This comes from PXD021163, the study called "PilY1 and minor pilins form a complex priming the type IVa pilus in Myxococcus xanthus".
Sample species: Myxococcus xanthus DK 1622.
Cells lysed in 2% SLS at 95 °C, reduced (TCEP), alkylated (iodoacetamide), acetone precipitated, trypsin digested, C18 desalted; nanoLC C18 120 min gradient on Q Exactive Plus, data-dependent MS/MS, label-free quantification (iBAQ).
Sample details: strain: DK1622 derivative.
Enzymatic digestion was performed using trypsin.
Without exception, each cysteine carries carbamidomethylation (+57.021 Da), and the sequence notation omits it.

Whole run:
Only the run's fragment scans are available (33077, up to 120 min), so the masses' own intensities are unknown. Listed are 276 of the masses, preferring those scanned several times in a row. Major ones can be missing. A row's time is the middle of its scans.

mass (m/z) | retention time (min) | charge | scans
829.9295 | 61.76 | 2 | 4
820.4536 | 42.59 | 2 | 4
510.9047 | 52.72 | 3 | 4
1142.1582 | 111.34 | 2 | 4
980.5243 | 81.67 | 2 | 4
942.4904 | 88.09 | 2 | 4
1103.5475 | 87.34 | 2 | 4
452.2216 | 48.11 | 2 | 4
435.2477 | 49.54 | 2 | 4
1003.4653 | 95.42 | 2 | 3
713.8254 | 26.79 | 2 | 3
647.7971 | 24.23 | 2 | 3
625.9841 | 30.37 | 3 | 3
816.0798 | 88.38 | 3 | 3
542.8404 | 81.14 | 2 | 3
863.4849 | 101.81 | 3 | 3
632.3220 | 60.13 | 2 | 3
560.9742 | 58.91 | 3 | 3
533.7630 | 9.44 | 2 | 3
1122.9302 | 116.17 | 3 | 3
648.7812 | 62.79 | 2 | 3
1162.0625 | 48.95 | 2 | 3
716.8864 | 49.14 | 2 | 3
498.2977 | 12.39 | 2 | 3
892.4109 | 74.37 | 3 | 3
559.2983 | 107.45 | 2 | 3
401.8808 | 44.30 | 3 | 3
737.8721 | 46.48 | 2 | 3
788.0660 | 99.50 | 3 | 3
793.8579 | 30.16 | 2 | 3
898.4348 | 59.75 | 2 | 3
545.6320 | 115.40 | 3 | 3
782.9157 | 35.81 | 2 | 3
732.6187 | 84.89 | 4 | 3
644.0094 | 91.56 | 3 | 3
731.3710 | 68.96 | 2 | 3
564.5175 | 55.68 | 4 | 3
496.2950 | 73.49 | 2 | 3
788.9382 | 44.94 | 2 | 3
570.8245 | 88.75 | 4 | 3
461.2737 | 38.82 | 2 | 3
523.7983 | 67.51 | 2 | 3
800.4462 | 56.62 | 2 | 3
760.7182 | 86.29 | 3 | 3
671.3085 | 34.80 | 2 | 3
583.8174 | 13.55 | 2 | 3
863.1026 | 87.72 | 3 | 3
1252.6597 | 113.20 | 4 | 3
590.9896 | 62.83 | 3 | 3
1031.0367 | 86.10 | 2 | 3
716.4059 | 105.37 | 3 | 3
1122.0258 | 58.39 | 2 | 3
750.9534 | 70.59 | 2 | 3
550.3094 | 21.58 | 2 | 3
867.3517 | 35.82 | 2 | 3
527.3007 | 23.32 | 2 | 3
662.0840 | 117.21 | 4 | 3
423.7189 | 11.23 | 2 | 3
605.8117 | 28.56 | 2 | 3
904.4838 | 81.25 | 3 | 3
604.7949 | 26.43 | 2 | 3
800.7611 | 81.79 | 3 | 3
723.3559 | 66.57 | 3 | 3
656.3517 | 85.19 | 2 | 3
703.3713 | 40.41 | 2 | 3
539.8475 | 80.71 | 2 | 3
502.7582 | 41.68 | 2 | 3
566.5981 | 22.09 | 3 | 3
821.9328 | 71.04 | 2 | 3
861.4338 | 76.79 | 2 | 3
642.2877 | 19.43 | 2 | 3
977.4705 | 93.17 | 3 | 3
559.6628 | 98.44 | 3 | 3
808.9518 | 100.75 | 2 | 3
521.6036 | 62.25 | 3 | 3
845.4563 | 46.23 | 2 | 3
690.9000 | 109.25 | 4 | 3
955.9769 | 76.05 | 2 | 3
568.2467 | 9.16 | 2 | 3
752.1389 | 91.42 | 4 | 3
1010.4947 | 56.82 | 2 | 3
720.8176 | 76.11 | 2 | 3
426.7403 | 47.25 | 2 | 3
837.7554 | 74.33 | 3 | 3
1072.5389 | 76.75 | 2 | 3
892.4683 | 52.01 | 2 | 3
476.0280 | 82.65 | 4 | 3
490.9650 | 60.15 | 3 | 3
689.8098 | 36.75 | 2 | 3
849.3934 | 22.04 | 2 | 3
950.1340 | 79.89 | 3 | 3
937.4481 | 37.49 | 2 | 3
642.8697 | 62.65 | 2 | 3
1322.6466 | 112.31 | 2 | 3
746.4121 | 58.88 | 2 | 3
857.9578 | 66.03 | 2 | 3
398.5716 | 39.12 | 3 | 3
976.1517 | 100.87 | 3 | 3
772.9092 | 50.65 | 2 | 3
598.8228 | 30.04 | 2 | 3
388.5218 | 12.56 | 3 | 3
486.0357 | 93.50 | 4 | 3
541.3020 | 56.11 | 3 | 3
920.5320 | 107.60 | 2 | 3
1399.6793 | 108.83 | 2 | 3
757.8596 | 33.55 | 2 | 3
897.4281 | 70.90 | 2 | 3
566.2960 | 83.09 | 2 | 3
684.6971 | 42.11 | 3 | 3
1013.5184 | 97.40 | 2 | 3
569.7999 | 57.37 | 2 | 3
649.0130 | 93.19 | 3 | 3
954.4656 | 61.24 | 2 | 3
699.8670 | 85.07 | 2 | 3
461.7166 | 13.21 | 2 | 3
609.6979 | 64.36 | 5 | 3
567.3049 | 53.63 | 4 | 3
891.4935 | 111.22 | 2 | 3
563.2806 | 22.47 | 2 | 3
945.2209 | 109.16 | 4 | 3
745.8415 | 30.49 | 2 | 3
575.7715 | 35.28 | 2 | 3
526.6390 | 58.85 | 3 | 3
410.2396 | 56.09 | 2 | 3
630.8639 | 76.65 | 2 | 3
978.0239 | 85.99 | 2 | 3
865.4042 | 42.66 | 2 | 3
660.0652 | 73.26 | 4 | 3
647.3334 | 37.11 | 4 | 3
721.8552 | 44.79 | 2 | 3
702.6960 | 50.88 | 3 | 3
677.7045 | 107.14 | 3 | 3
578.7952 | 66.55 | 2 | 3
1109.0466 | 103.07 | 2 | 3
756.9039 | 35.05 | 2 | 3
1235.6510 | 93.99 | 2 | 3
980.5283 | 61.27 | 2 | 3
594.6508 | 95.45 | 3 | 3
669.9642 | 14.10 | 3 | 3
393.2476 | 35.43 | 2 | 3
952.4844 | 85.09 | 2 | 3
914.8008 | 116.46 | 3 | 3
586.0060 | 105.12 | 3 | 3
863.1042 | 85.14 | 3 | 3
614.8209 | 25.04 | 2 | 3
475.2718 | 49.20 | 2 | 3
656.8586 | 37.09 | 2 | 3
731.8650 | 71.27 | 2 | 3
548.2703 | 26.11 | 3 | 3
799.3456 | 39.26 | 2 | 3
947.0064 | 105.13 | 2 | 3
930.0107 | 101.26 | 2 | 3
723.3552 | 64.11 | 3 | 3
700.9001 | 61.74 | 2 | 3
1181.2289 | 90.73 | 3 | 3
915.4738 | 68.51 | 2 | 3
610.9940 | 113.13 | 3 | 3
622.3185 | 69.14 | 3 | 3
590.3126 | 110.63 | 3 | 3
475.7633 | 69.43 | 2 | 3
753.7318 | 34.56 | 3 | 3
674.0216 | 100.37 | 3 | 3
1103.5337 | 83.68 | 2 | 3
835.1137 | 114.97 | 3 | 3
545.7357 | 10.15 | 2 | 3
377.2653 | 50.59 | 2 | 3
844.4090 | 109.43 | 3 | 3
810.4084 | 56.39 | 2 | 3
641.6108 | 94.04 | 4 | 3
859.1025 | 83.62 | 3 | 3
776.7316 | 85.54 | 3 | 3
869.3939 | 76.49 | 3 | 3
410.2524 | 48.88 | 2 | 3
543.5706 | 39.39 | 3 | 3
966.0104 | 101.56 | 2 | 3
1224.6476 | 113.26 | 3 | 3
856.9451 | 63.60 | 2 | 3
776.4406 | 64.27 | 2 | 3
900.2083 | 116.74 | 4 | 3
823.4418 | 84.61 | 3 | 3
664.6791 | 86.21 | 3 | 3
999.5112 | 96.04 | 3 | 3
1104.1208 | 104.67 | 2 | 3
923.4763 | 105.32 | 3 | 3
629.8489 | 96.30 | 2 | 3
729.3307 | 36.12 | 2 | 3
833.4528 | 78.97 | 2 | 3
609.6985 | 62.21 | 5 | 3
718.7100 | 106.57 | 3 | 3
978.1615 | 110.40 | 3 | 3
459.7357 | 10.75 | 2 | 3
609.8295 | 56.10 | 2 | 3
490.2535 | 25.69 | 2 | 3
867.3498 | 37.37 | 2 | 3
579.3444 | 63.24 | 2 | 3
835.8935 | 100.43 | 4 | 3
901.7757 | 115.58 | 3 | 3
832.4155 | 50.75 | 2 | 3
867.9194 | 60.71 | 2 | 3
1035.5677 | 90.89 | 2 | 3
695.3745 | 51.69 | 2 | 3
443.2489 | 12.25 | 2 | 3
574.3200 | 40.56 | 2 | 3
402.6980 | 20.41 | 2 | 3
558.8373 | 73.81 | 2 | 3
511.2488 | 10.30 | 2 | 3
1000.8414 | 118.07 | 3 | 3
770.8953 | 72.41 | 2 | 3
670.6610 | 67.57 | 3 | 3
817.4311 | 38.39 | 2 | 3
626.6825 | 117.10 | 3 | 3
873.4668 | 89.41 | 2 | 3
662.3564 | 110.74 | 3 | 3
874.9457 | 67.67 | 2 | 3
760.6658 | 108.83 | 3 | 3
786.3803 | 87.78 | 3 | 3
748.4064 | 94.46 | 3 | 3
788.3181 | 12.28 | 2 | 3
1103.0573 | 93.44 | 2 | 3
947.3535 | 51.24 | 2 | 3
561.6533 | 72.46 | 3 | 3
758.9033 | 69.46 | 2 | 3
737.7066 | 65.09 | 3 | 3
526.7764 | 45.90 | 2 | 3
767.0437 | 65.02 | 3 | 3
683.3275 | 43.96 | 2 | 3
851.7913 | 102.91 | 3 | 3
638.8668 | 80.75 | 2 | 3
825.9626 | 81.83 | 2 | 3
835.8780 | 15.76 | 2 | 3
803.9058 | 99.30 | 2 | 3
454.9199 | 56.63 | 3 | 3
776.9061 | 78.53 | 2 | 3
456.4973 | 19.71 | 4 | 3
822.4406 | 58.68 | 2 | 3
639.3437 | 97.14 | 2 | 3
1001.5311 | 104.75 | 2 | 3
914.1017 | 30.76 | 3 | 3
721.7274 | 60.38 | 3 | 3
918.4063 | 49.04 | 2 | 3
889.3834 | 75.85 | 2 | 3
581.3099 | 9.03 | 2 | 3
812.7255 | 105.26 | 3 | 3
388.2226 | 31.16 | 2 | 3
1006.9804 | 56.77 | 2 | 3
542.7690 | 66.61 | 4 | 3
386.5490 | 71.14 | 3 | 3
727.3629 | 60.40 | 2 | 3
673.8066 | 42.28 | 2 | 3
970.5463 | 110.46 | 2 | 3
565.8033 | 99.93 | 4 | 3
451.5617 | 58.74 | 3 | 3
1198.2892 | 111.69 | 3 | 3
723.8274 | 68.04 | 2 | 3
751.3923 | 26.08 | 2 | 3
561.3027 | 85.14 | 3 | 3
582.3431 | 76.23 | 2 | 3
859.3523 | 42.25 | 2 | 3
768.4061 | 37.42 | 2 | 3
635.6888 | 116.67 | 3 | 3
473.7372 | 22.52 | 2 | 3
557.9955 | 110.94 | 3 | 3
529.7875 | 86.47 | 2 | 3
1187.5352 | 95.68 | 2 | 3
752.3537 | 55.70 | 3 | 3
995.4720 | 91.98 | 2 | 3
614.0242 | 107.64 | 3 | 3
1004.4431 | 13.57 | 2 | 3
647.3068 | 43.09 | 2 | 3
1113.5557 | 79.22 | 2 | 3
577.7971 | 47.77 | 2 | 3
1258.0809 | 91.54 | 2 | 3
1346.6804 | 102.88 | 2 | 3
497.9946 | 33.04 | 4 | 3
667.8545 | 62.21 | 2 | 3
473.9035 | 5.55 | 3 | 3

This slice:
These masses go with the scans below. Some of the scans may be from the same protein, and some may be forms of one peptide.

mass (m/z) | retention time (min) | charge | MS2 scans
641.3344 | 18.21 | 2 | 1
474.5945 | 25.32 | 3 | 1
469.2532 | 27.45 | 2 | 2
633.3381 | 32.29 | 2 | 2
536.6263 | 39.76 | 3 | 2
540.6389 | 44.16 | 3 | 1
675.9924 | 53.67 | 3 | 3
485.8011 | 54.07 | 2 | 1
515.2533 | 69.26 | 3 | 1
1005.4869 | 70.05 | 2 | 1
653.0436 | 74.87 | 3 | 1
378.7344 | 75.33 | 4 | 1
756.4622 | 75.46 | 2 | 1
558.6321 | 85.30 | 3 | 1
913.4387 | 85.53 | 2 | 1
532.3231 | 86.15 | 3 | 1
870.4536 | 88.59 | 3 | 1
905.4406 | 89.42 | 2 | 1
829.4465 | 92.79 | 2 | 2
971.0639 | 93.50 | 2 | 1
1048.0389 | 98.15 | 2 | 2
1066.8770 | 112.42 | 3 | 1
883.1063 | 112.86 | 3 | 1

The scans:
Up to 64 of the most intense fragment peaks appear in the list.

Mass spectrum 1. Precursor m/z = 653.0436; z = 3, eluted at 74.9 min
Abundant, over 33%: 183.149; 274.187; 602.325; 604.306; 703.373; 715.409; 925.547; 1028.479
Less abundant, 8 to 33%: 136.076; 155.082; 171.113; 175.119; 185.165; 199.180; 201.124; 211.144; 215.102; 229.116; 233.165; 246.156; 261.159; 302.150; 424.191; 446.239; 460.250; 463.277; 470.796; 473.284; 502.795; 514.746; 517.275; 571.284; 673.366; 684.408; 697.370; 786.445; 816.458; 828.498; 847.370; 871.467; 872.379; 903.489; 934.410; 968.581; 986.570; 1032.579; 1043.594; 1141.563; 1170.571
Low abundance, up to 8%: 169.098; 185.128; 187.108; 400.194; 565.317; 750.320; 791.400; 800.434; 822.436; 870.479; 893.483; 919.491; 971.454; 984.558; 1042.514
Peak annotations: y1 at 175.119 | y2 at 246.156 | y4 at 473.284 | y5 at 602.325 | y6 at 715.409 | y7 at 828.498 | y8 at 925.547 | y8++ at 463.277 | b8 at 919.491 | b8++ at 460.250 | b9 at 1032.579 | b10++ at 565.317 | b6-H2O at 673.366 | b9-CH4SO at 968.581
Sequence: KISSM[Oxidation]KDLLPILEQVAR
Estimated probability: 0.99
Looks chimeric with: HVFELALTLSPGSAECAR, 3+, precursor 653.33. Ions: b6 at 697.370 | y7 at 750.320 | y8 at 847.370 | y9 at 934.410

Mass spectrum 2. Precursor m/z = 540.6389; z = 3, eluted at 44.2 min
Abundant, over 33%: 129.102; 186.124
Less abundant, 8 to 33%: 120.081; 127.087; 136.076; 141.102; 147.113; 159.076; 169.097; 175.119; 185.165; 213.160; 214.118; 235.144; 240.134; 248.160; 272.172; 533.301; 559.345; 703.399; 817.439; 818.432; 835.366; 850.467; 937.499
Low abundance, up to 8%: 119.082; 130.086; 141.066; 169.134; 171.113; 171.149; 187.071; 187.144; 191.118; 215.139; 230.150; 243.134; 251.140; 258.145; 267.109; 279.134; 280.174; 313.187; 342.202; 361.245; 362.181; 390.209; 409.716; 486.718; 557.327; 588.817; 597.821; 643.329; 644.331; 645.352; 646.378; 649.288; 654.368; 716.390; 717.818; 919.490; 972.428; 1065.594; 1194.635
Peak annotations: y1 at 147.113 | y2 at 248.160 | y3 at 361.245 | y5 at 559.345 | y5++ at 280.174 | y6 at 646.378 | y7 at 703.399 | y8 at 850.467 | y9 at 937.499 | y10 at 1065.594 | y10++ at 533.301 | y11 at 1194.635 | y11++ at 597.821 | y12++ at 654.368 | b2 at 214.118 | b3 at 313.187 | y1-H2O at 129.102 | y1-NH3 at 130.086 | y2-H2O at 230.150 | y9-H2O at 919.490 | y11-H2O++ at 588.817 | y12-H2O++ at 645.352 | a2 at 186.124 | VI-CO internal at 185.165 | TI-CO internal at 187.144 | VI internal at 213.160 | TI internal at 215.139 | EK-H2O internal at 240.134 | IE internal at 243.134 | EK internal at 258.145 | VIE internal at 342.202 | imm. F at 120.081
Sequence: NVVIEKSFGSPTITK
Estimated probability: 0.99

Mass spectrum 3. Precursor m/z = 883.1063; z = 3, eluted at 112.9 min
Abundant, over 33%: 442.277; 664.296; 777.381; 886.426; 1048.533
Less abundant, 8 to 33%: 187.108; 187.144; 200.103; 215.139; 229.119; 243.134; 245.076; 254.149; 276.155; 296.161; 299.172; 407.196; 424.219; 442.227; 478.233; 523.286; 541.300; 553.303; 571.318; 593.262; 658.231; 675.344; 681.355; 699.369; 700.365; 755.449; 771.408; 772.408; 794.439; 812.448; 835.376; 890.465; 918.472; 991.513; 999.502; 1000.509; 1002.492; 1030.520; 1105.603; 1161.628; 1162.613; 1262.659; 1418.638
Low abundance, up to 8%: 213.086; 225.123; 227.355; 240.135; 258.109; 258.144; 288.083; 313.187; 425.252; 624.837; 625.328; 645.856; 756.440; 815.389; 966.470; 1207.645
Peak annotations: y2 at 276.155 | y3 at 407.196 | y4 at 478.233 | y5 at 593.262 | y6 at 664.296 | y7 at 777.381 | y8 at 890.465 | y9 at 991.513 | y10 at 1048.533 | y11 at 1161.628 | y12 at 1262.659 | b2 at 243.134 | b4 at 442.227 | b5 at 541.300 | b7 at 699.369 | b8 at 812.448 | y2-H2O at 258.144 | y10-H2O at 1030.520 | y19-NH3++ at 966.470 | b2-H2O at 225.123 | b3-H2O at 296.161 | b4-H2O at 424.219 | b5-H2O at 523.286 | b7-H2O at 681.355 | b8-H2O at 794.439 | a2 at 215.139 | AQ internal at 200.103 | DE internal at 245.076 | ADA internal at 258.109 | AQV internal at 299.172 | IAQ internal at 313.187
Sequence: EIAQVGTISANGDETIGTIIADAMEK
Estimated probability: 0.99
Looks chimeric with: SVIGDEPFGVLLGDDMIDAEEPGIR, 3+, precursor 882.10. Ions: b2 at 187.108 | y4 at 442.277 | y5 at 571.318 | y6 at 700.365 | y8 at 886.426

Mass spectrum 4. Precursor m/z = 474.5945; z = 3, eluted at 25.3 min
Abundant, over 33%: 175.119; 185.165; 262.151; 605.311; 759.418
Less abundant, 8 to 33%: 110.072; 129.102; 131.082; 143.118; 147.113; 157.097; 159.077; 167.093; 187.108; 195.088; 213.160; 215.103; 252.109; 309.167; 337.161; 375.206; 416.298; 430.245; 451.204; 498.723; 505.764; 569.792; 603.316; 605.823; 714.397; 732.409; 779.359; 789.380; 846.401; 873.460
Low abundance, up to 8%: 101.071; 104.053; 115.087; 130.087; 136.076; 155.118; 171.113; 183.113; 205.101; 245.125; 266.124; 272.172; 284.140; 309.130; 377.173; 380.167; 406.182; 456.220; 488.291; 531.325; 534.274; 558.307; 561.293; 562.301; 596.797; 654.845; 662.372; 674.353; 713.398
Peak annotations: y1 at 175.119 | y3 at 416.298 | y4 at 531.325 | y5 at 662.372 | y6 at 759.418 | y7 at 873.460 | y8++ at 505.764 | y9++ at 534.274 | y10++ at 569.792 | y11++ at 605.311 | y12++ at 654.845 | b2 at 213.160 | y11-NH3++ at 596.797 | a2 at 185.165 | VA-CO internal at 143.118 | GH-CO internal at 167.093 | VA internal at 171.113 | GH internal at 195.088 | HN internal at 252.109 | AGH internal at 266.124 | GHN internal at 309.130 | AAGH internal at 337.161 | AGHN internal at 380.167 | GHNP internal at 406.182 | imm. M at 104.053 | imm. H at 110.072
Sequence: LVAAGHNPMDIKR
Estimated probability: 0.99

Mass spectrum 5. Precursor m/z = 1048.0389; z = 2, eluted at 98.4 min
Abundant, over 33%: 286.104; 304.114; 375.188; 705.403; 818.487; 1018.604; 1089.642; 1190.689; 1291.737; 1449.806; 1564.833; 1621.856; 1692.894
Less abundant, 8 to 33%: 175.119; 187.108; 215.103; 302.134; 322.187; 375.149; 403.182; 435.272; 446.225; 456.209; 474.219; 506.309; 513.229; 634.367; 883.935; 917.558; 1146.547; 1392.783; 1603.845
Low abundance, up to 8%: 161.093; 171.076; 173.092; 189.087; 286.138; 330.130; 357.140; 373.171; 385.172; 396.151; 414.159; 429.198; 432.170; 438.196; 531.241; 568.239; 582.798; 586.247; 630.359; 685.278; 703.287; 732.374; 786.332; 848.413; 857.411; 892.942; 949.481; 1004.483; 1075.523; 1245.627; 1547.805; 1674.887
Peak annotations: y1 at 175.119 | y2 at 322.187 | y3 at 435.272 | y4 at 506.309 | y5 at 634.367 | y6 at 705.403 | y7 at 818.487 | y8 at 917.558 | y9 at 1018.604 | y10 at 1089.642 | y11 at 1190.689 | y12 at 1291.737 | y13 at 1392.783 | y14 at 1449.806 | y15 at 1564.833 | y16 at 1621.856 | y17 at 1692.894 | b2 at 189.087 | b3 at 304.114 | b4 at 403.182 | b5 at 474.219 | b6 at 531.241 | b8 at 703.287 | y15-NH3 at 1547.805 | y16-H2O at 1603.845 | y17-H2O at 1674.887 | b2-H2O at 171.076 | b3-H2O at 286.104 | b4-H2O at 385.172 | b5-H2O at 456.209 | b6-H2O at 513.229 | b8-H2O at 685.278 | b9-H2O at 786.332 | a2 at 161.093 | a4 at 375.188 | a5 at 446.225 | TA internal at 173.092 | DV-CO internal at 187.108 | DV internal at 215.103 | DVA internal at 286.138 | SDV internal at 302.134 | SDVA internal at 373.171 | DGTT internal at 375.149
Sequence: TSDVAGDGTTTATVLAQAIFR
Estimated probability: 0.99

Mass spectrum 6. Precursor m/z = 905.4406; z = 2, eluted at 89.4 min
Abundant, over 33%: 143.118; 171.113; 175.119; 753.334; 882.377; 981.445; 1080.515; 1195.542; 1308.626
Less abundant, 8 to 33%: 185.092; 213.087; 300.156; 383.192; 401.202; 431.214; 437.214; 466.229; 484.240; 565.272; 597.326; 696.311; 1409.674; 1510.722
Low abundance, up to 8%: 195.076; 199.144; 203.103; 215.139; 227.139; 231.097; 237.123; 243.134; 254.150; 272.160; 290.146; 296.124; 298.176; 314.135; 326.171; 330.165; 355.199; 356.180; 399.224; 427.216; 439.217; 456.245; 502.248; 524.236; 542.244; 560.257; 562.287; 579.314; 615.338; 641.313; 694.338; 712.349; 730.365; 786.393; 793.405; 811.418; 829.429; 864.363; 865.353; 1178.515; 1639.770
Peak annotations: y1 at 175.119 | y2 at 290.146 | y3 at 437.214 | y4 at 565.272 | y5 at 696.311 | y6 at 753.334 | y7 at 882.377 | y8 at 981.445 | y9 at 1080.515 | y10 at 1195.542 | y11 at 1308.626 | y12 at 1409.674 | y13 at 1510.722 | y14 at 1639.770 | b2 at 171.113 | b3 at 300.156 | b4 at 401.202 | b5 at 502.248 | b6 at 615.338 | b7 at 730.365 | b8 at 829.429 | y7-H2O at 864.363 | y7-NH3 at 865.353 | y10-NH3 at 1178.515 | b4-H2O at 383.192 | b5-H2O at 484.240 | b6-H2O at 597.326 | b7-H2O at 712.349 | b8-H2O at 811.418 | a2 at 143.118 | a3 at 272.160 | TT-H2O internal at 185.092 | VV internal at 199.144 | TT internal at 203.103 | ET-H2O internal at 213.087 | TL internal at 215.139 | ET internal at 231.097 | LE internal at 243.134 | TLD internal at 330.165 | TTLD internal at 431.214
Sequence: GLETTLDVVEGMQFDR
Estimated probability: 0.99

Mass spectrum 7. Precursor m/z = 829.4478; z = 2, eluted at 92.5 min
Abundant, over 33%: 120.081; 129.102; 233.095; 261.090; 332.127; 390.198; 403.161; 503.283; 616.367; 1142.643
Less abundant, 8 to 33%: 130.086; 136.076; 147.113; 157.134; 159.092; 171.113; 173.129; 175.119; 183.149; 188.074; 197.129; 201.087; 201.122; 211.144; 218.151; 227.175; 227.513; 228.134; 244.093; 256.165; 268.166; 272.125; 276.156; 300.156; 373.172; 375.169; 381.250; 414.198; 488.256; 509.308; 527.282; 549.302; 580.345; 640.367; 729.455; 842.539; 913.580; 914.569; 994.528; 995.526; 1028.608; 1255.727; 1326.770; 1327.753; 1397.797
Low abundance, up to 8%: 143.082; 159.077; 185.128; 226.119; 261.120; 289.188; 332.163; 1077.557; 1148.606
Peak annotations: y1 at 147.113 | y2 at 276.156 | y3 at 390.198 | y4 at 503.283 | y5 at 616.367 | y6 at 729.455 | y7 at 842.539 | y8 at 913.580 | y9 at 1028.608 | y10 at 1142.643 | y11 at 1255.727 | y12 at 1326.770 | y13 at 1397.797 | b2 at 261.090 | b3 at 332.127 | b4 at 403.161 | y1-H2O at 129.102 | y1-NH3 at 130.086 | y3-NH3 at 373.172 | a2 at 233.095 | a4 at 375.169 | AA internal at 143.082 | AL-CO internal at 157.134 | AL internal at 185.128 | EA internal at 201.087 | LI internal at 227.175 | LN internal at 228.134 | NE internal at 244.093 | AAL internal at 256.165 | EAA internal at 272.125 | DAL internal at 300.156 | ALND internal at 414.198
Sequence: MEAALNDALILINEK
Estimated probability: 0.99

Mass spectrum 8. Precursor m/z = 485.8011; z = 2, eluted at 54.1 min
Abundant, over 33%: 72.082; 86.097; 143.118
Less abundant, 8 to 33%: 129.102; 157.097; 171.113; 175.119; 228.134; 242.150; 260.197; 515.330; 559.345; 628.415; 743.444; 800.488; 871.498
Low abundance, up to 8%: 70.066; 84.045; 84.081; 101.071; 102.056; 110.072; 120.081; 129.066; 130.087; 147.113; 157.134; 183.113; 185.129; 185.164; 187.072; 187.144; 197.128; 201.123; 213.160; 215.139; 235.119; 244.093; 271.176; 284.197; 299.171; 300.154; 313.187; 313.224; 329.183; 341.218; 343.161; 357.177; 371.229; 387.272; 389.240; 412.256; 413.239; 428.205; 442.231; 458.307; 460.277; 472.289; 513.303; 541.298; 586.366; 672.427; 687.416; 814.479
Peak annotations: y1 at 147.113 | y2 at 260.197 | y3 at 389.240 | y4 at 460.277 | y5 at 559.345 | y6 at 672.427 | y8 at 800.488 | b2 at 171.113 | b3 at 228.134 | b4 at 299.171 | b5 at 412.256 | y1-H2O at 129.102 | y1-NH3 at 130.087 | y3-H2O at 371.229 | a2 at 143.118 | a4 at 271.176 | GA-CO internal at 101.071 | GA internal at 129.066 | VG internal at 157.097 | AI-CO internal at 157.134 | AI internal at 185.129 | IV-CO internal at 185.164 | IV internal at 213.160 | GAI internal at 242.150 | AIV internal at 284.197 | VAE internal at 300.154 | VGAI internal at 341.218 | IVAE internal at 413.239 | imm. V at 72.082 | imm. E-H2O at 84.045 | imm. K-NH3 at 84.081 | imm. L/I at 86.097 | imm. E at 102.056
Sequence: AVGAIVAELK
Estimated probability: 0.99

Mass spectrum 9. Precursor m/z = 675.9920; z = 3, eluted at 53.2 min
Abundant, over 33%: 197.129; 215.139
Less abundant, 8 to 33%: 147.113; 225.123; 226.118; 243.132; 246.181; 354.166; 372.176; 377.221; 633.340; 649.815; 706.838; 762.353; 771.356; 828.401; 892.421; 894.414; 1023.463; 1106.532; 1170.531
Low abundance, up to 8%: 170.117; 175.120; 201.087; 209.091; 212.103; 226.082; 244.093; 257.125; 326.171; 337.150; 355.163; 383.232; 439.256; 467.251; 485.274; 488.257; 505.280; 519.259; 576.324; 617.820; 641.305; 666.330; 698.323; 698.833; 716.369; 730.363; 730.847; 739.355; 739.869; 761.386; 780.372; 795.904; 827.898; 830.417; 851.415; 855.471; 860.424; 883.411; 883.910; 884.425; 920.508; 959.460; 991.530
Peak annotations: y1 at 147.113 | y2 at 246.181 | y3 at 377.221 | y4 at 505.280 | y5 at 576.324 | y6 at 633.340 | y7 at 780.372 | y8 at 894.414 | y9 at 1023.463 | y10 at 1170.531 | y11++ at 649.815 | y12++ at 706.838 | y13++ at 771.356 | y14++ at 827.898 | y15++ at 892.421 | b2 at 243.132 | b3 at 372.176 | y4-NH3 at 488.257 | y8-CH4SO at 830.417 | y9-CH4SO at 959.460 | y10-CH4SO at 1106.532 | y11-CH4SO++ at 617.820 | y11-NH3++ at 641.305 | y12-NH3++ at 698.323 | y13-CH4SO++ at 739.355 | y13-H2O++ at 762.353 | y14-CH4SO++ at 795.904 | y15-CH4SO++ at 860.424 | y15-H2O++ at 883.411 | y15-NH3++ at 883.910 | b2-H2O at 225.123 | b3-H2O at 354.166 | b4-H2O at 467.251 | a2 at 215.139 | EN-H2O internal at 226.082 | EN internal at 244.093 | GAQ internal at 257.125 | LENK internal at 485.274 | ENKF internal at 519.259 | y14++ M+1 at 828.401
Sequence: EIELENKFENM[Oxidation]GAQMVK
Estimated probability: 0.99

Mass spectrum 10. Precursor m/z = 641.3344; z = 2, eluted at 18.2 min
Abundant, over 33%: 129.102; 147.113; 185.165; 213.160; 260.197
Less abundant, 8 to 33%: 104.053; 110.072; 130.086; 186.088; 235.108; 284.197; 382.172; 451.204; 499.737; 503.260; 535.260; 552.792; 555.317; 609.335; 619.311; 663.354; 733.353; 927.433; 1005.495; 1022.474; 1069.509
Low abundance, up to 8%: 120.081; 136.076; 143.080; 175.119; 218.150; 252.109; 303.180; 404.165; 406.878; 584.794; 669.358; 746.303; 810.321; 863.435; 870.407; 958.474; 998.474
Against scan 4, the neutral mass is about 140.11 Da lighter. Shared peaks include that scan's b2. Moved by the same mass, divided by the ion's charge: that scan's y6 to 619.311 (y5 here), y7 to 733.353 (y6 here), y10++ to 499.737 (y9++ here), y11++ to 535.260 (y10++ here), y12++ to 584.794 (y11++ here).
Peak annotations: y1 at 147.113 | y2 at 260.197 | y5 at 619.311 | y6 at 733.353 | y7 at 870.407 | y8 at 927.433 | y9 at 998.474 | y9++ at 499.737 | y10 at 1069.509 | y10++ at 535.260 | y11++ at 584.794 | b2 at 213.160 | b3 at 284.197 | b7 at 663.354 | b10 at 1022.474 | y1-H2O at 129.102 | y1-NH3 at 130.086 | y5-CH4SO at 555.317 | y6-CH4SO at 669.358 | y8-CH4SO at 863.435 | y10-CH4SO++ at 503.260 | y11-CH4SO++ at 552.792 | b10-CH4SO at 958.474 | a2 at 185.165 | parent-CH4SO++ at 609.335 | AA internal at 143.080 | HN internal at 252.109 | imm. M at 104.053 | imm. H at 110.072
Sequence: LVAAGHNPM[Oxidation]DIK
Estimated probability: 0.99

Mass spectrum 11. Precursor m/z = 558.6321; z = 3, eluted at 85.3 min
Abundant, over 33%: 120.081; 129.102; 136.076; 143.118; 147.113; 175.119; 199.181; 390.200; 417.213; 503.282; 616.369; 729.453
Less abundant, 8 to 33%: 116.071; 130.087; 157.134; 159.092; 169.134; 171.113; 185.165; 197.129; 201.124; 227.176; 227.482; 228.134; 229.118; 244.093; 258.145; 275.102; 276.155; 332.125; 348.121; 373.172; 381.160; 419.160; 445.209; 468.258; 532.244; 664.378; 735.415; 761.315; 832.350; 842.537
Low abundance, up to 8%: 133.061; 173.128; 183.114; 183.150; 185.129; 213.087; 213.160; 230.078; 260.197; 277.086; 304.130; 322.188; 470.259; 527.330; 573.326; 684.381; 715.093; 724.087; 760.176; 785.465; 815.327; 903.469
Against scan 7, the neutral mass is about 15.99 Da heavier. Recurring here: that scan's y1, y2, y3, y4, y5, y6 and y7. Shifted by that mass: scan 7's b2 to 277.086, b3 to 348.121, b4 to 419.160.
Peak annotations: y1 at 147.113 | y2 at 276.155 | y3 at 390.200 | y4 at 503.282 | y5 at 616.369 | y6 at 729.453 | y7 at 842.537 | b2 at 277.086 | b3 at 348.121 | b4 at 419.160 | b5 at 532.244 | b7 at 761.315 | b8 at 832.350 | y1-H2O at 129.102 | y1-NH3 at 130.087 | y2-H2O at 258.145 | y3-NH3 at 373.172 | b2-CH4SO at 213.087 | b8-NH3 at 815.327 | LINE internal at 470.259
Sequence: M[Oxidation]EAALNDALILINEK
Estimated probability: 0.99

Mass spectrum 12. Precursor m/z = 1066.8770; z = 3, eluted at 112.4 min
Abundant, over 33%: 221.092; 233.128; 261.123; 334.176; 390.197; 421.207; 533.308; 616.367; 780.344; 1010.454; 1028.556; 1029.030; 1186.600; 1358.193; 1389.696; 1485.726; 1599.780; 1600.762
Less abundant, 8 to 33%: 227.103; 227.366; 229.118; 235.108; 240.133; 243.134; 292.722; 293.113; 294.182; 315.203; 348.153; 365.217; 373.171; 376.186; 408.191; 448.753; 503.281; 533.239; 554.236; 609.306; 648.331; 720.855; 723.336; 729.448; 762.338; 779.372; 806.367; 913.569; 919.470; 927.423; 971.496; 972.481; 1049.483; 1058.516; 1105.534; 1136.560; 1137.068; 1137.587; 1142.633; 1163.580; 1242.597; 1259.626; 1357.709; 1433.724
Against scan 11, this peptide measures about 1524.73 Da heavier. Recurring here: scan 11's y3, y4, y5 and y6.
Peak annotations: y3 at 390.197 | y4 at 503.281 | y5 at 616.367 | y6 at 729.448 | y8 at 913.569 | y10 at 1142.633 | y18++ at 1028.556 | y20++ at 1136.560 | y22++ at 1259.626 | y24++ at 1389.696 | b2 at 221.092 | b3 at 334.176 | b4 at 421.207 | y3-NH3 at 373.171 | y17-NH3++ at 971.496 | y24-CH4SO++ at 1357.709 | SPY internal at 348.153 | PYF internal at 408.191 | PYFVTD internal at 723.336 | y20++ M+1 at 1137.068
Sequence: GYLSPYFVTDPERM[Oxidation]EAALNDALILINEK
Estimated probability: 0.90

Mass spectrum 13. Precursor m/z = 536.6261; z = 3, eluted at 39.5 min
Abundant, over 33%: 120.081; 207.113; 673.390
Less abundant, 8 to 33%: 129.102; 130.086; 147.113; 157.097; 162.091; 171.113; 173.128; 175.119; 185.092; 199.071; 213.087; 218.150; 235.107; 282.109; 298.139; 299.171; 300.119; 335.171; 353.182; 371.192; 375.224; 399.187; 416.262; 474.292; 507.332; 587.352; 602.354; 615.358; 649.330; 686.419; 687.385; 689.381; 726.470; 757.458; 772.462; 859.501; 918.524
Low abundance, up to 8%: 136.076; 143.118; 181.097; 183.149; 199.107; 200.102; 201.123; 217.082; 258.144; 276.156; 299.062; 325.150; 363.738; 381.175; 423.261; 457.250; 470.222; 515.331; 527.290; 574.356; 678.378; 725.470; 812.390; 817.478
Peak annotations: y1 at 147.113 | y2 at 218.150 | y6 at 574.356 | y7 at 689.381 | y8 at 817.478 | y9 at 918.524 | y12++ at 615.358 | y14++ at 687.385 | b2 at 235.107 | y1-H2O at 129.102 | y1-NH3 at 130.086 | y2-NH3 at 201.123 | y14-H2O++ at 678.378 | a2 at 207.113 | GVT internal at 258.144 | imm. F at 120.081
Sequence: SFGSPTITKDGVTVAK
Estimated probability: 0.99

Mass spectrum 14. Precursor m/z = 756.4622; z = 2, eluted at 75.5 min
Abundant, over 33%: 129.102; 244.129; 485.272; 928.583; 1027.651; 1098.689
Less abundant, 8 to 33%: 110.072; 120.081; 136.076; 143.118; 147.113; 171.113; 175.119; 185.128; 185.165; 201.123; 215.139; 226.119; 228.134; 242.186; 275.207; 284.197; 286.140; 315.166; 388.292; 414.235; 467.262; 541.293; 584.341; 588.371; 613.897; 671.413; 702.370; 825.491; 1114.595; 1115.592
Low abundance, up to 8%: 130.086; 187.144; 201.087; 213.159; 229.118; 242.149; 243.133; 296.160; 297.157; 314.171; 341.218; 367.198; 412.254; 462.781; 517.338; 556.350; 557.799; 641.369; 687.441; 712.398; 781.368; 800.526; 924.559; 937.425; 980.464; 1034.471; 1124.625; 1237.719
Peak annotations: y1 at 147.113 | y2 at 275.207 | y3 at 388.292 | y4 at 517.338 | y5 at 588.371 | y6 at 687.441 | y7 at 800.526 | y9 at 928.583 | y10 at 1027.651 | y11 at 1098.689 | y12++ at 613.897 | y13++ at 671.413 | b2 at 171.113 | b3 at 286.140 | b4 at 414.235 | b5 at 485.272 | b6 at 584.341 | b7 at 641.369 | b8 at 712.398 | b9 at 825.491 | b10 at 924.559 | b10++ at 462.781 | b12 at 1124.625 | b13 at 1237.719 | y1-H2O at 129.102 | y1-NH3 at 130.086 | b5-H2O at 467.262 | a2 at 143.118 | a6 at 556.350 | AI internal at 185.128 | IV-CO internal at 185.165 | AE internal at 201.087 | ID-CO internal at 201.123 | IV internal at 213.159 | EL-CO internal at 215.139 | AVG internal at 228.134 | ID internal at 229.118 | GAI internal at 242.149 | LK internal at 242.186 | EL internal at 243.133 | DK internal at 244.129 | AIV internal at 284.197 | AEL-H2O internal at 296.160 | AEL internal at 314.171 | DKA internal at 315.166 | VGAI internal at 341.218
Sequence: GIDKAVGAIVAELKK
Estimated probability: 0.99

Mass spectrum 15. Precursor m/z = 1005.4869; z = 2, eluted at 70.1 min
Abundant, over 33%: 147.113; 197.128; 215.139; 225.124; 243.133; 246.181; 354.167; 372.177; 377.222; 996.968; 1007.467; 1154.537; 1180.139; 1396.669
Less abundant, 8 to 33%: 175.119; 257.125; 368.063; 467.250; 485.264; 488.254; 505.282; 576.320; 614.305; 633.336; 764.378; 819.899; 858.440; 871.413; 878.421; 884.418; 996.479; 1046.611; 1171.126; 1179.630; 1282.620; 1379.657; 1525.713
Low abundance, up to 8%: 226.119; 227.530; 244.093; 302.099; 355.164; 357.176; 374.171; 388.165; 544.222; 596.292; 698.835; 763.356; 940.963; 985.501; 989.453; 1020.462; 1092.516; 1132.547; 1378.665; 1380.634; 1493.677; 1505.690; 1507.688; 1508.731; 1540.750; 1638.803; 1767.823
Compared with scan 9, the neutral mass is about 15.99 Da lighter. Recurring here: that scan's b2, b3, y1, y2, y3, y4, y5 and y6. Shifted by that mass, divided by the ion's charge: that scan's y7 to 764.378, y8 to 878.421, y9 to 1007.467, y10 to 1154.537, y12++ to 698.835.
Peak annotations: y1 at 147.113 | y2 at 246.181 | y3 at 377.222 | y4 at 505.282 | y5 at 576.320 | y6 at 633.336 | y7 at 764.378 | y8 at 878.421 | y9 at 1007.467 | y10 at 1154.537 | y11 at 1282.620 | y12 at 1396.669 | y12++ at 698.835 | y13 at 1525.713 | y13++ at 763.356 | y14 at 1638.803 | y14++ at 819.899 | y15 at 1767.823 | y15++ at 884.418 | y16++ at 940.963 | b2 at 243.133 | b3 at 372.177 | b4 at 485.264 | b5 at 614.305 | b9 at 1132.547 | b13 at 1505.690 | y4-NH3 at 488.254 | y9-H2O at 989.453 | y12-H2O at 1378.665 | y12-NH3 at 1379.657 | y13-H2O at 1507.688 | b2-H2O at 225.124 | b3-H2O at 354.167 | b4-H2O at 467.250 | b5-H2O at 596.292 | b8-H2O at 985.501 | a2 at 215.139 | parent-H2O++ at 996.479 | parent-NH3++ at 996.968 | EN internal at 244.093 | GAQ internal at 257.125 | LEN internal at 357.176 | MGAQ internal at 388.165
Sequence: EIELENKFENMGAQMVK
Estimated probability: 0.99

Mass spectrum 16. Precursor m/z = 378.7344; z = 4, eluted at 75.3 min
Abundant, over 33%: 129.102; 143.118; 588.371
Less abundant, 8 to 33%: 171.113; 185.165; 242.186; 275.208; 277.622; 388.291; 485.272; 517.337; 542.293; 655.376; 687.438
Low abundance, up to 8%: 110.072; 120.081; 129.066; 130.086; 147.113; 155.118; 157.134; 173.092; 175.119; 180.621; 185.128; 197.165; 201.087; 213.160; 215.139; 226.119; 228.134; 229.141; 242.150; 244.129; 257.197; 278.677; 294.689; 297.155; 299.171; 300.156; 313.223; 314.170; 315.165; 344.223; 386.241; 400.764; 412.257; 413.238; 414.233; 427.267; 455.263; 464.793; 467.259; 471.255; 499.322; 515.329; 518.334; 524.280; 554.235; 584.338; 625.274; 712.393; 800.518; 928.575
The same neutral mass as scan 14, in a different charge state and at about the same time. The peaks in common include scan 14's y1, y2, y3, y4, y5, y6, y7 and y9.
Peak annotations: y1 at 147.113 | y2 at 275.208 | y3 at 388.291 | y4 at 517.337 | y5 at 588.371 | y5++ at 294.689 | y6 at 687.438 | y6++ at 344.223 | y7 at 800.518 | y7++ at 400.764 | y9 at 928.575 | y9++ at 464.793 | b2 at 171.113 | b4 at 414.233 | b5 at 485.272 | b6 at 584.338 | b8 at 712.393 | b9++ at 413.238 | y1-H2O at 129.102 | y1-NH3 at 130.086 | y2-H2O at 257.197 | y4-H2O at 499.322 | b5-H2O at 467.259 | a2 at 143.118 | a4 at 386.241 | GA internal at 129.066 | AI-CO internal at 157.134 | AE-CO internal at 173.092 | AI internal at 185.128 | IV-CO internal at 185.165 | AE internal at 201.087 | IV internal at 213.160 | AVG internal at 228.134 | GAI internal at 242.150 | LK internal at 242.186 | DK internal at 244.129 | AVGA internal at 299.171 | VAE internal at 300.156 | AEL internal at 314.170 | DKA internal at 315.165
Sequence: GIDKAVGAIVAELKK
Estimated probability: 0.99

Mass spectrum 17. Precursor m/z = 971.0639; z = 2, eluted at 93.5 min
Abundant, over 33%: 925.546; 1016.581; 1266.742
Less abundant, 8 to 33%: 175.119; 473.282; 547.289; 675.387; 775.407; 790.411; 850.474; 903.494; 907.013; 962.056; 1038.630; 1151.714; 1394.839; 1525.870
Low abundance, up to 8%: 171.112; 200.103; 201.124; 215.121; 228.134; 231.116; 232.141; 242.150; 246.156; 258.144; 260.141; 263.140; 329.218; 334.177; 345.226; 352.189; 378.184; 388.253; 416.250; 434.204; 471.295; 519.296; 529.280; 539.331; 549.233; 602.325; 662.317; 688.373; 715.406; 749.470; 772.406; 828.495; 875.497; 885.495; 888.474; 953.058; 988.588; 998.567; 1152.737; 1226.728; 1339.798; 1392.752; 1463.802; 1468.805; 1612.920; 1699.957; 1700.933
Relative to scan 1, the neutral mass is about 16.00 Da lighter. Shared peaks include that scan's y1, y2, y4, y5, y6, y7 and y8. Moved by the same mass: that scan's b8 to 903.494, b9 to 1016.581.
Peak annotations: y1 at 175.119 | y2 at 246.156 | y3 at 345.226 | y4 at 473.282 | y5 at 602.325 | y6 at 715.406 | y7 at 828.495 | y8 at 925.546 | y9 at 1038.630 | y10 at 1151.714 | y11 at 1266.742 | y12 at 1394.839 | y13 at 1525.870 | y14 at 1612.920 | y15 at 1699.957 | y15++ at 850.474 | y16++ at 907.013 | b3 at 329.218 | b4 at 416.250 | b5 at 547.289 | b6 at 675.387 | b7 at 790.411 | b8 at 903.494 | b9 at 1016.581 | b11 at 1226.728 | b12 at 1339.798 | b5-H2O at 529.280 | b7-H2O at 772.406 | b8-H2O at 885.495 | b9-H2O at 998.567 | b16-NH3++ at 875.497 | a4 at 388.253 | a5 at 519.296 | a9 at 988.588 | parent-H2O++ at 962.056 | VA internal at 171.112 | IS internal at 201.124 | QV internal at 228.134 | MK internal at 260.141 | SSMK internal at 434.204
Sequence: KISSMKDLLPILEQVAR
Estimated probability: 0.99

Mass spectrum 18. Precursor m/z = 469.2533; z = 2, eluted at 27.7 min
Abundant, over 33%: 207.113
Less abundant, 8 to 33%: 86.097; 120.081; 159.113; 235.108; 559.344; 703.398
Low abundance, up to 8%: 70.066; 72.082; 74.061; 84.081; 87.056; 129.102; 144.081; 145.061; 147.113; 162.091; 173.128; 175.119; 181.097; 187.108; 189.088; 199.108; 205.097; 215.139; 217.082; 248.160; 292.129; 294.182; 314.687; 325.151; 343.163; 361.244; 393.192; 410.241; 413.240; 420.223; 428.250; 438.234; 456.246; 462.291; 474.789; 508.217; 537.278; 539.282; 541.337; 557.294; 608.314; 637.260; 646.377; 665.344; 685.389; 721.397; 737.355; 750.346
Compared with scan 13, the neutral mass is about 670.36 Da lighter. Recurring here: that scan's b2 and y1. Shifted by that mass: that scan's y9 to 248.160 (y2 here).
Peak annotations: y1 at 147.113 | y2 at 248.160 | y3 at 361.244 | y4 at 462.291 | y5 at 559.344 | y6 at 646.377 | y7 at 703.398 | b2 at 235.108 | b3 at 292.129 | y1-H2O at 129.102 | y5-H2O at 541.337 | y6-H2O++ at 314.687 | y7-H2O at 685.389 | a2 at 207.113 | GS internal at 145.061 | PT-H2O internal at 181.097 | PT internal at 199.108 | FG internal at 205.097 | TI internal at 215.139 | GSPT internal at 343.163 | PTIT internal at 413.240 | imm. P at 70.066 | imm. T at 74.061 | imm. K-NH3 at 84.081 | imm. L/I at 86.097 | imm. F at 120.081
Sequence: SFGSPTITK
Estimated probability: 0.99

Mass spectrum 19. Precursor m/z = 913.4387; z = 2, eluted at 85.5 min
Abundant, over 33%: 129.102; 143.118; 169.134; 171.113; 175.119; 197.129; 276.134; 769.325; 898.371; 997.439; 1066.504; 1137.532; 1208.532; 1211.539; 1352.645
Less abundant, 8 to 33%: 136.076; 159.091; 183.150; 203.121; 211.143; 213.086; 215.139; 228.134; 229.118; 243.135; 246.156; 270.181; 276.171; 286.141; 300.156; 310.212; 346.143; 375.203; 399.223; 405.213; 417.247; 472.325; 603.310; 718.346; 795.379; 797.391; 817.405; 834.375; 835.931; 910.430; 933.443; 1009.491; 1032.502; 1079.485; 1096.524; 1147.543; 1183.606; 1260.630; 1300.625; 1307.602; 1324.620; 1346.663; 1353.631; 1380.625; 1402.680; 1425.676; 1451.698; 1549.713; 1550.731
Relative to scan 6, this peptide measures about 16.00 Da heavier. The peaks in common include scan 6's b2, b3 and y1. Moved by the same mass: that scan's y6 to 769.325, y7 to 898.371, y8 to 997.439, y9 to 1096.524, y10 to 1211.539.
Peak annotations: y1 at 175.119 | y6 at 769.325 | y7 at 898.371 | y8 at 997.439 | y9 at 1096.524 | y10 at 1211.539 | y11 at 1324.620 | y12 at 1425.676 | b2 at 171.113 | b3 at 300.156 | y7-CH4SO at 834.375 | y8-CH4SO at 933.443 | y9-NH3 at 1079.485 | y10-CH4SO at 1147.543 | y11-CH4SO at 1260.630 | y11-NH3 at 1307.602 | a2 at 143.118 | VEG internal at 286.141
Sequence: GLETTLDVVEGM[Oxidation]QFDR
Estimated probability: 0.99

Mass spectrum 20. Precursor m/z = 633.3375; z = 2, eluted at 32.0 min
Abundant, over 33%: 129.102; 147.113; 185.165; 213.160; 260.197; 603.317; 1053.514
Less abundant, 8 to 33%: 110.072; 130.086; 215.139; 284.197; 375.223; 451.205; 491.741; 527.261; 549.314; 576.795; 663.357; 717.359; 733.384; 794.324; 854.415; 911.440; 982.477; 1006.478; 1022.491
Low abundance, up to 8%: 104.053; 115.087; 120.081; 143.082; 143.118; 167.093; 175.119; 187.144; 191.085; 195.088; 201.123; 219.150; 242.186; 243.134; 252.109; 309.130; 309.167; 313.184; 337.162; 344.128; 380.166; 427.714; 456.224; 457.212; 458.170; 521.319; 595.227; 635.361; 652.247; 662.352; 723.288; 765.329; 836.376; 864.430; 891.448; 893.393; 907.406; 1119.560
Against scan 10, this peptide measures about 15.99 Da lighter. Shared peaks include scan 10's b2, b3, b7, y1 and y2. Moved by the same mass: that scan's b10 to 1006.478, y5 to 603.317, y6 to 717.359, y7 to 854.415, y8 to 911.440.
Peak annotations: y1 at 147.113 | y2 at 260.197 | y3 at 375.223 | y5 at 603.317 | y6 at 717.359 | y7 at 854.415 | y7++ at 427.714 | y8 at 911.440 | y8++ at 456.224 | y9 at 982.477 | y9++ at 491.741 | y10 at 1053.514 | y10++ at 527.261 | y11++ at 576.795 | b2 at 213.160 | b3 at 284.197 | b6 at 549.314 | b7 at 663.357 | b9 at 891.448 | b10 at 1006.478 | b11 at 1119.560 | y1-H2O at 129.102 | y1-NH3 at 130.086 | y2-H2O at 242.186 | a2 at 185.165 | a6 at 521.319 | a7 at 635.361 | AA-CO internal at 115.087 | AA internal at 143.082 | GH-CO internal at 167.093 | GH internal at 195.088 | HN internal at 252.109 | GHN internal at 309.130 | AAGH internal at 337.162 | PMD internal at 344.128 | AGHN internal at 380.166 | PMDI internal at 457.212 | NPMD internal at 458.170 | imm. M at 104.053 | imm. H at 110.072
Sequence: LVAAGHNPMDIK
Estimated probability: 0.99

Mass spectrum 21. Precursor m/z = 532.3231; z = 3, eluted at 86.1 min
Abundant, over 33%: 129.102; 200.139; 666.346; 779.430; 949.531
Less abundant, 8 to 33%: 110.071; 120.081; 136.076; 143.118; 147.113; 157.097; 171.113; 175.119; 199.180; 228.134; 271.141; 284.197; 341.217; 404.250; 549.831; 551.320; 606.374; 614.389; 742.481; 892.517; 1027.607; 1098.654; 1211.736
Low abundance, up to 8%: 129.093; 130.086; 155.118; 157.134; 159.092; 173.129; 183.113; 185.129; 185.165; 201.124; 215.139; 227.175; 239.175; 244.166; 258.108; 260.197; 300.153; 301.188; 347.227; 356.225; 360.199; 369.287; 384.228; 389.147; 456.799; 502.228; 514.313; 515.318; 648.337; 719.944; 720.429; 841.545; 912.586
Peak annotations: y1 at 147.113 | y2 at 244.166 | y3 at 301.188 | y5 at 515.318 | y6 at 614.389 | y7 at 742.481 | y8 at 841.545 | y9 at 912.586 | y9++ at 456.799 | y10 at 1027.607 | y10++ at 514.313 | y11 at 1098.654 | y11++ at 549.831 | y12 at 1211.736 | y12++ at 606.374 | y14++ at 719.944 | b2 at 157.097 | b3 at 271.141 | b4 at 384.228 | y1-NH3 at 130.086 | b6-NH3 at 551.320 | b7-NH3 at 666.346 | a2 at 129.102 | AV-CO internal at 143.118 | LA-CO internal at 157.134 | AV internal at 171.113 | VT-CO internal at 173.129 | VT-H2O internal at 183.113 | LA internal at 185.129 | IL-CO internal at 199.180 | NI-CO internal at 200.139 | VT internal at 201.124 | TL internal at 215.139 | IL internal at 227.175 | NI internal at 228.134 | ADA internal at 258.108 | NIL internal at 341.217
Sequence: GVNILADAVKVTLGPK
Estimated probability: 0.99

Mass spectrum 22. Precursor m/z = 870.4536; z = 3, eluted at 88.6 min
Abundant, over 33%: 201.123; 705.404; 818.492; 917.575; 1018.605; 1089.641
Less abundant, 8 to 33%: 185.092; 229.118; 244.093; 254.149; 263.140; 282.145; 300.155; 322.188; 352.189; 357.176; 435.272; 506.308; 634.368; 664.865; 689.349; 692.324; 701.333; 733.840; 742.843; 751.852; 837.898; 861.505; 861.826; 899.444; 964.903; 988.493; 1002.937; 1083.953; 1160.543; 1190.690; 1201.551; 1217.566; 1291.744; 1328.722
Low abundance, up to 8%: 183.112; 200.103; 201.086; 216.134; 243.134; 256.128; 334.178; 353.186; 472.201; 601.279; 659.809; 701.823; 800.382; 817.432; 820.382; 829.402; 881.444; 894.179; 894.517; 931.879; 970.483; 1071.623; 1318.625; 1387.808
Against scan 5, this peptide measures about 514.28 Da heavier. The peaks in common include that scan's y4, y5, y6, y7, y9, y10, y11 and y12. Moved by the same mass: that scan's b5 to 988.493 (b10 here), b8 to 1217.566 (b13 here).
Peak annotations: y2 at 322.188 | y3 at 435.272 | y4 at 506.308 | y5 at 634.368 | y6 at 705.404 | y7 at 818.492 | y9 at 1018.605 | y10 at 1089.641 | y11 at 1190.690 | y12 at 1291.744 | b2 at 229.118 | b3 at 300.155 | b7++ at 352.189 | b10 at 988.493 | b12 at 1160.543 | b13 at 1217.566 | b14++ at 659.809 | y10-H2O at 1071.623 | b3-H2O at 282.145 | b8-H2O at 800.382 | b9-H2O at 899.444 | b10-H2O at 970.483 | b15-H2O++ at 701.333 | b15-NH3++ at 701.823 | b16-H2O++ at 751.852 | b18-H2O++ at 837.898 | a2 at 201.123 | AQ internal at 200.103 | SK internal at 216.134 | AGD internal at 244.093
Sequence: EVASKTSDVAGDGTTTATVLAQAIFR
Estimated probability: 0.99

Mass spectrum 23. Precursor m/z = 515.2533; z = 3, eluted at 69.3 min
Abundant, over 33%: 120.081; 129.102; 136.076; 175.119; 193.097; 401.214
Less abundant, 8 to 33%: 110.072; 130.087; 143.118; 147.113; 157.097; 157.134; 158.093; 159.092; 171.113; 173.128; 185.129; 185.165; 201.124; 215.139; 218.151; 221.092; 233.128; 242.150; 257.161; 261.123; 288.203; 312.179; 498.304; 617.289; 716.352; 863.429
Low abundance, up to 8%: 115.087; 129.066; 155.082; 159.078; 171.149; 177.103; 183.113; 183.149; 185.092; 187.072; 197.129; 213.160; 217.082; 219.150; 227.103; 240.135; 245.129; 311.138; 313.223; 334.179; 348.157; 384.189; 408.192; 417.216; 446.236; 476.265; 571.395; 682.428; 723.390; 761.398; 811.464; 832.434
Peak annotations: y1 at 175.119 | y3 at 401.214 | y5 at 617.289 | y6 at 716.352 | y7 at 863.429 | b2 at 221.092 | b3 at 334.179 | y1-NH3 at 158.093 | y3-NH3 at 384.189 | a2 at 193.097 | SP-CO internal at 157.097 | LS-CO internal at 173.128 | LS-H2O internal at 183.113 | SP internal at 185.092 | LS internal at 201.124 | TD internal at 217.082 | PE internal at 227.103 | PY-CO internal at 233.128 | PY internal at 261.123 | YF internal at 311.138 | SPY internal at 348.157 | PYF internal at 408.192 | imm. F at 120.081 | imm. Y at 136.076
Sequence: GYLSPYFVTDPER
Estimated probability: 0.99

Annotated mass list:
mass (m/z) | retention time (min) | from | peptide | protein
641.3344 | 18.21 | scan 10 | LVAAGHNPM[Oxidation]DIK | groEL2
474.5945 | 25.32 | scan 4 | LVAAGHNPMDIKR | groEL2
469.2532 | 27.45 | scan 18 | SFGSPTITK | groEL2 (or a close relative)
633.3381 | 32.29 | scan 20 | LVAAGHNPMDIK | groEL2
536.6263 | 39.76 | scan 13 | SFGSPTITKDGVTVAK | groEL2 (or a close relative)
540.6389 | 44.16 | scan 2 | NVVIEKSFGSPTITK | groEL2 (or a close relative)
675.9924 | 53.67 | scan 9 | EIELENKFENM[Oxidation]GAQMVK | groEL2
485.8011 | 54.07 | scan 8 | AVGAIVAELK | groEL2
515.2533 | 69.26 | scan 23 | GYLSPYFVTDPER | groEL2
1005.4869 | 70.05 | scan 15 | EIELENKFENMGAQMVK | groEL2
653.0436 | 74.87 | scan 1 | KISSM[Oxidation]KDLLPILEQVAR | groEL2
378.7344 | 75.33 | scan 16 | GIDKAVGAIVAELKK | groEL2
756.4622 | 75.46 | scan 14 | GIDKAVGAIVAELKK | groEL2
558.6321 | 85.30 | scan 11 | M[Oxidation]EAALNDALILINEK | groEL2
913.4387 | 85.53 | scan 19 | GLETTLDVVEGM[Oxidation]QFDR | groEL2 (or a close relative)
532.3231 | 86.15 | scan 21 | GVNILADAVKVTLGPK | groEL2
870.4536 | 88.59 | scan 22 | EVASKTSDVAGDGTTTATVLAQAIFR | groEL2
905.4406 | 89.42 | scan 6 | GLETTLDVVEGMQFDR | groEL2 (or a close relative)
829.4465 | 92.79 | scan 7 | MEAALNDALILINEK | groEL2
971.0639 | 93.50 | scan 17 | KISSMKDLLPILEQVAR | groEL2
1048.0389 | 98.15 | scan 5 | TSDVAGDGTTTATVLAQAIFR | groEL2
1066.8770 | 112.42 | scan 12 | GYLSPYFVTDPERM[Oxidation]EAALNDALILINEK | groEL2
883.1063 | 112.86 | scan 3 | EIAQVGTISANGDETIGTIIADAMEK | groEL2

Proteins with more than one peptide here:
- Scans 1, 2, 3, 4, 5, 6, 7, 8, 9, 10, 11, 12, 13, 14, 15, 16, 17, 18, 19, 20, 21, 22 and 23: 17 peptides of Chaperonin GroEL 2 (groEL2, Q1D2S1). These scans cover residues 18-33, 36-100, 105-132, 142-167 and 181-241 of its 549 residues. 4 of the peptides could also come from a close relative.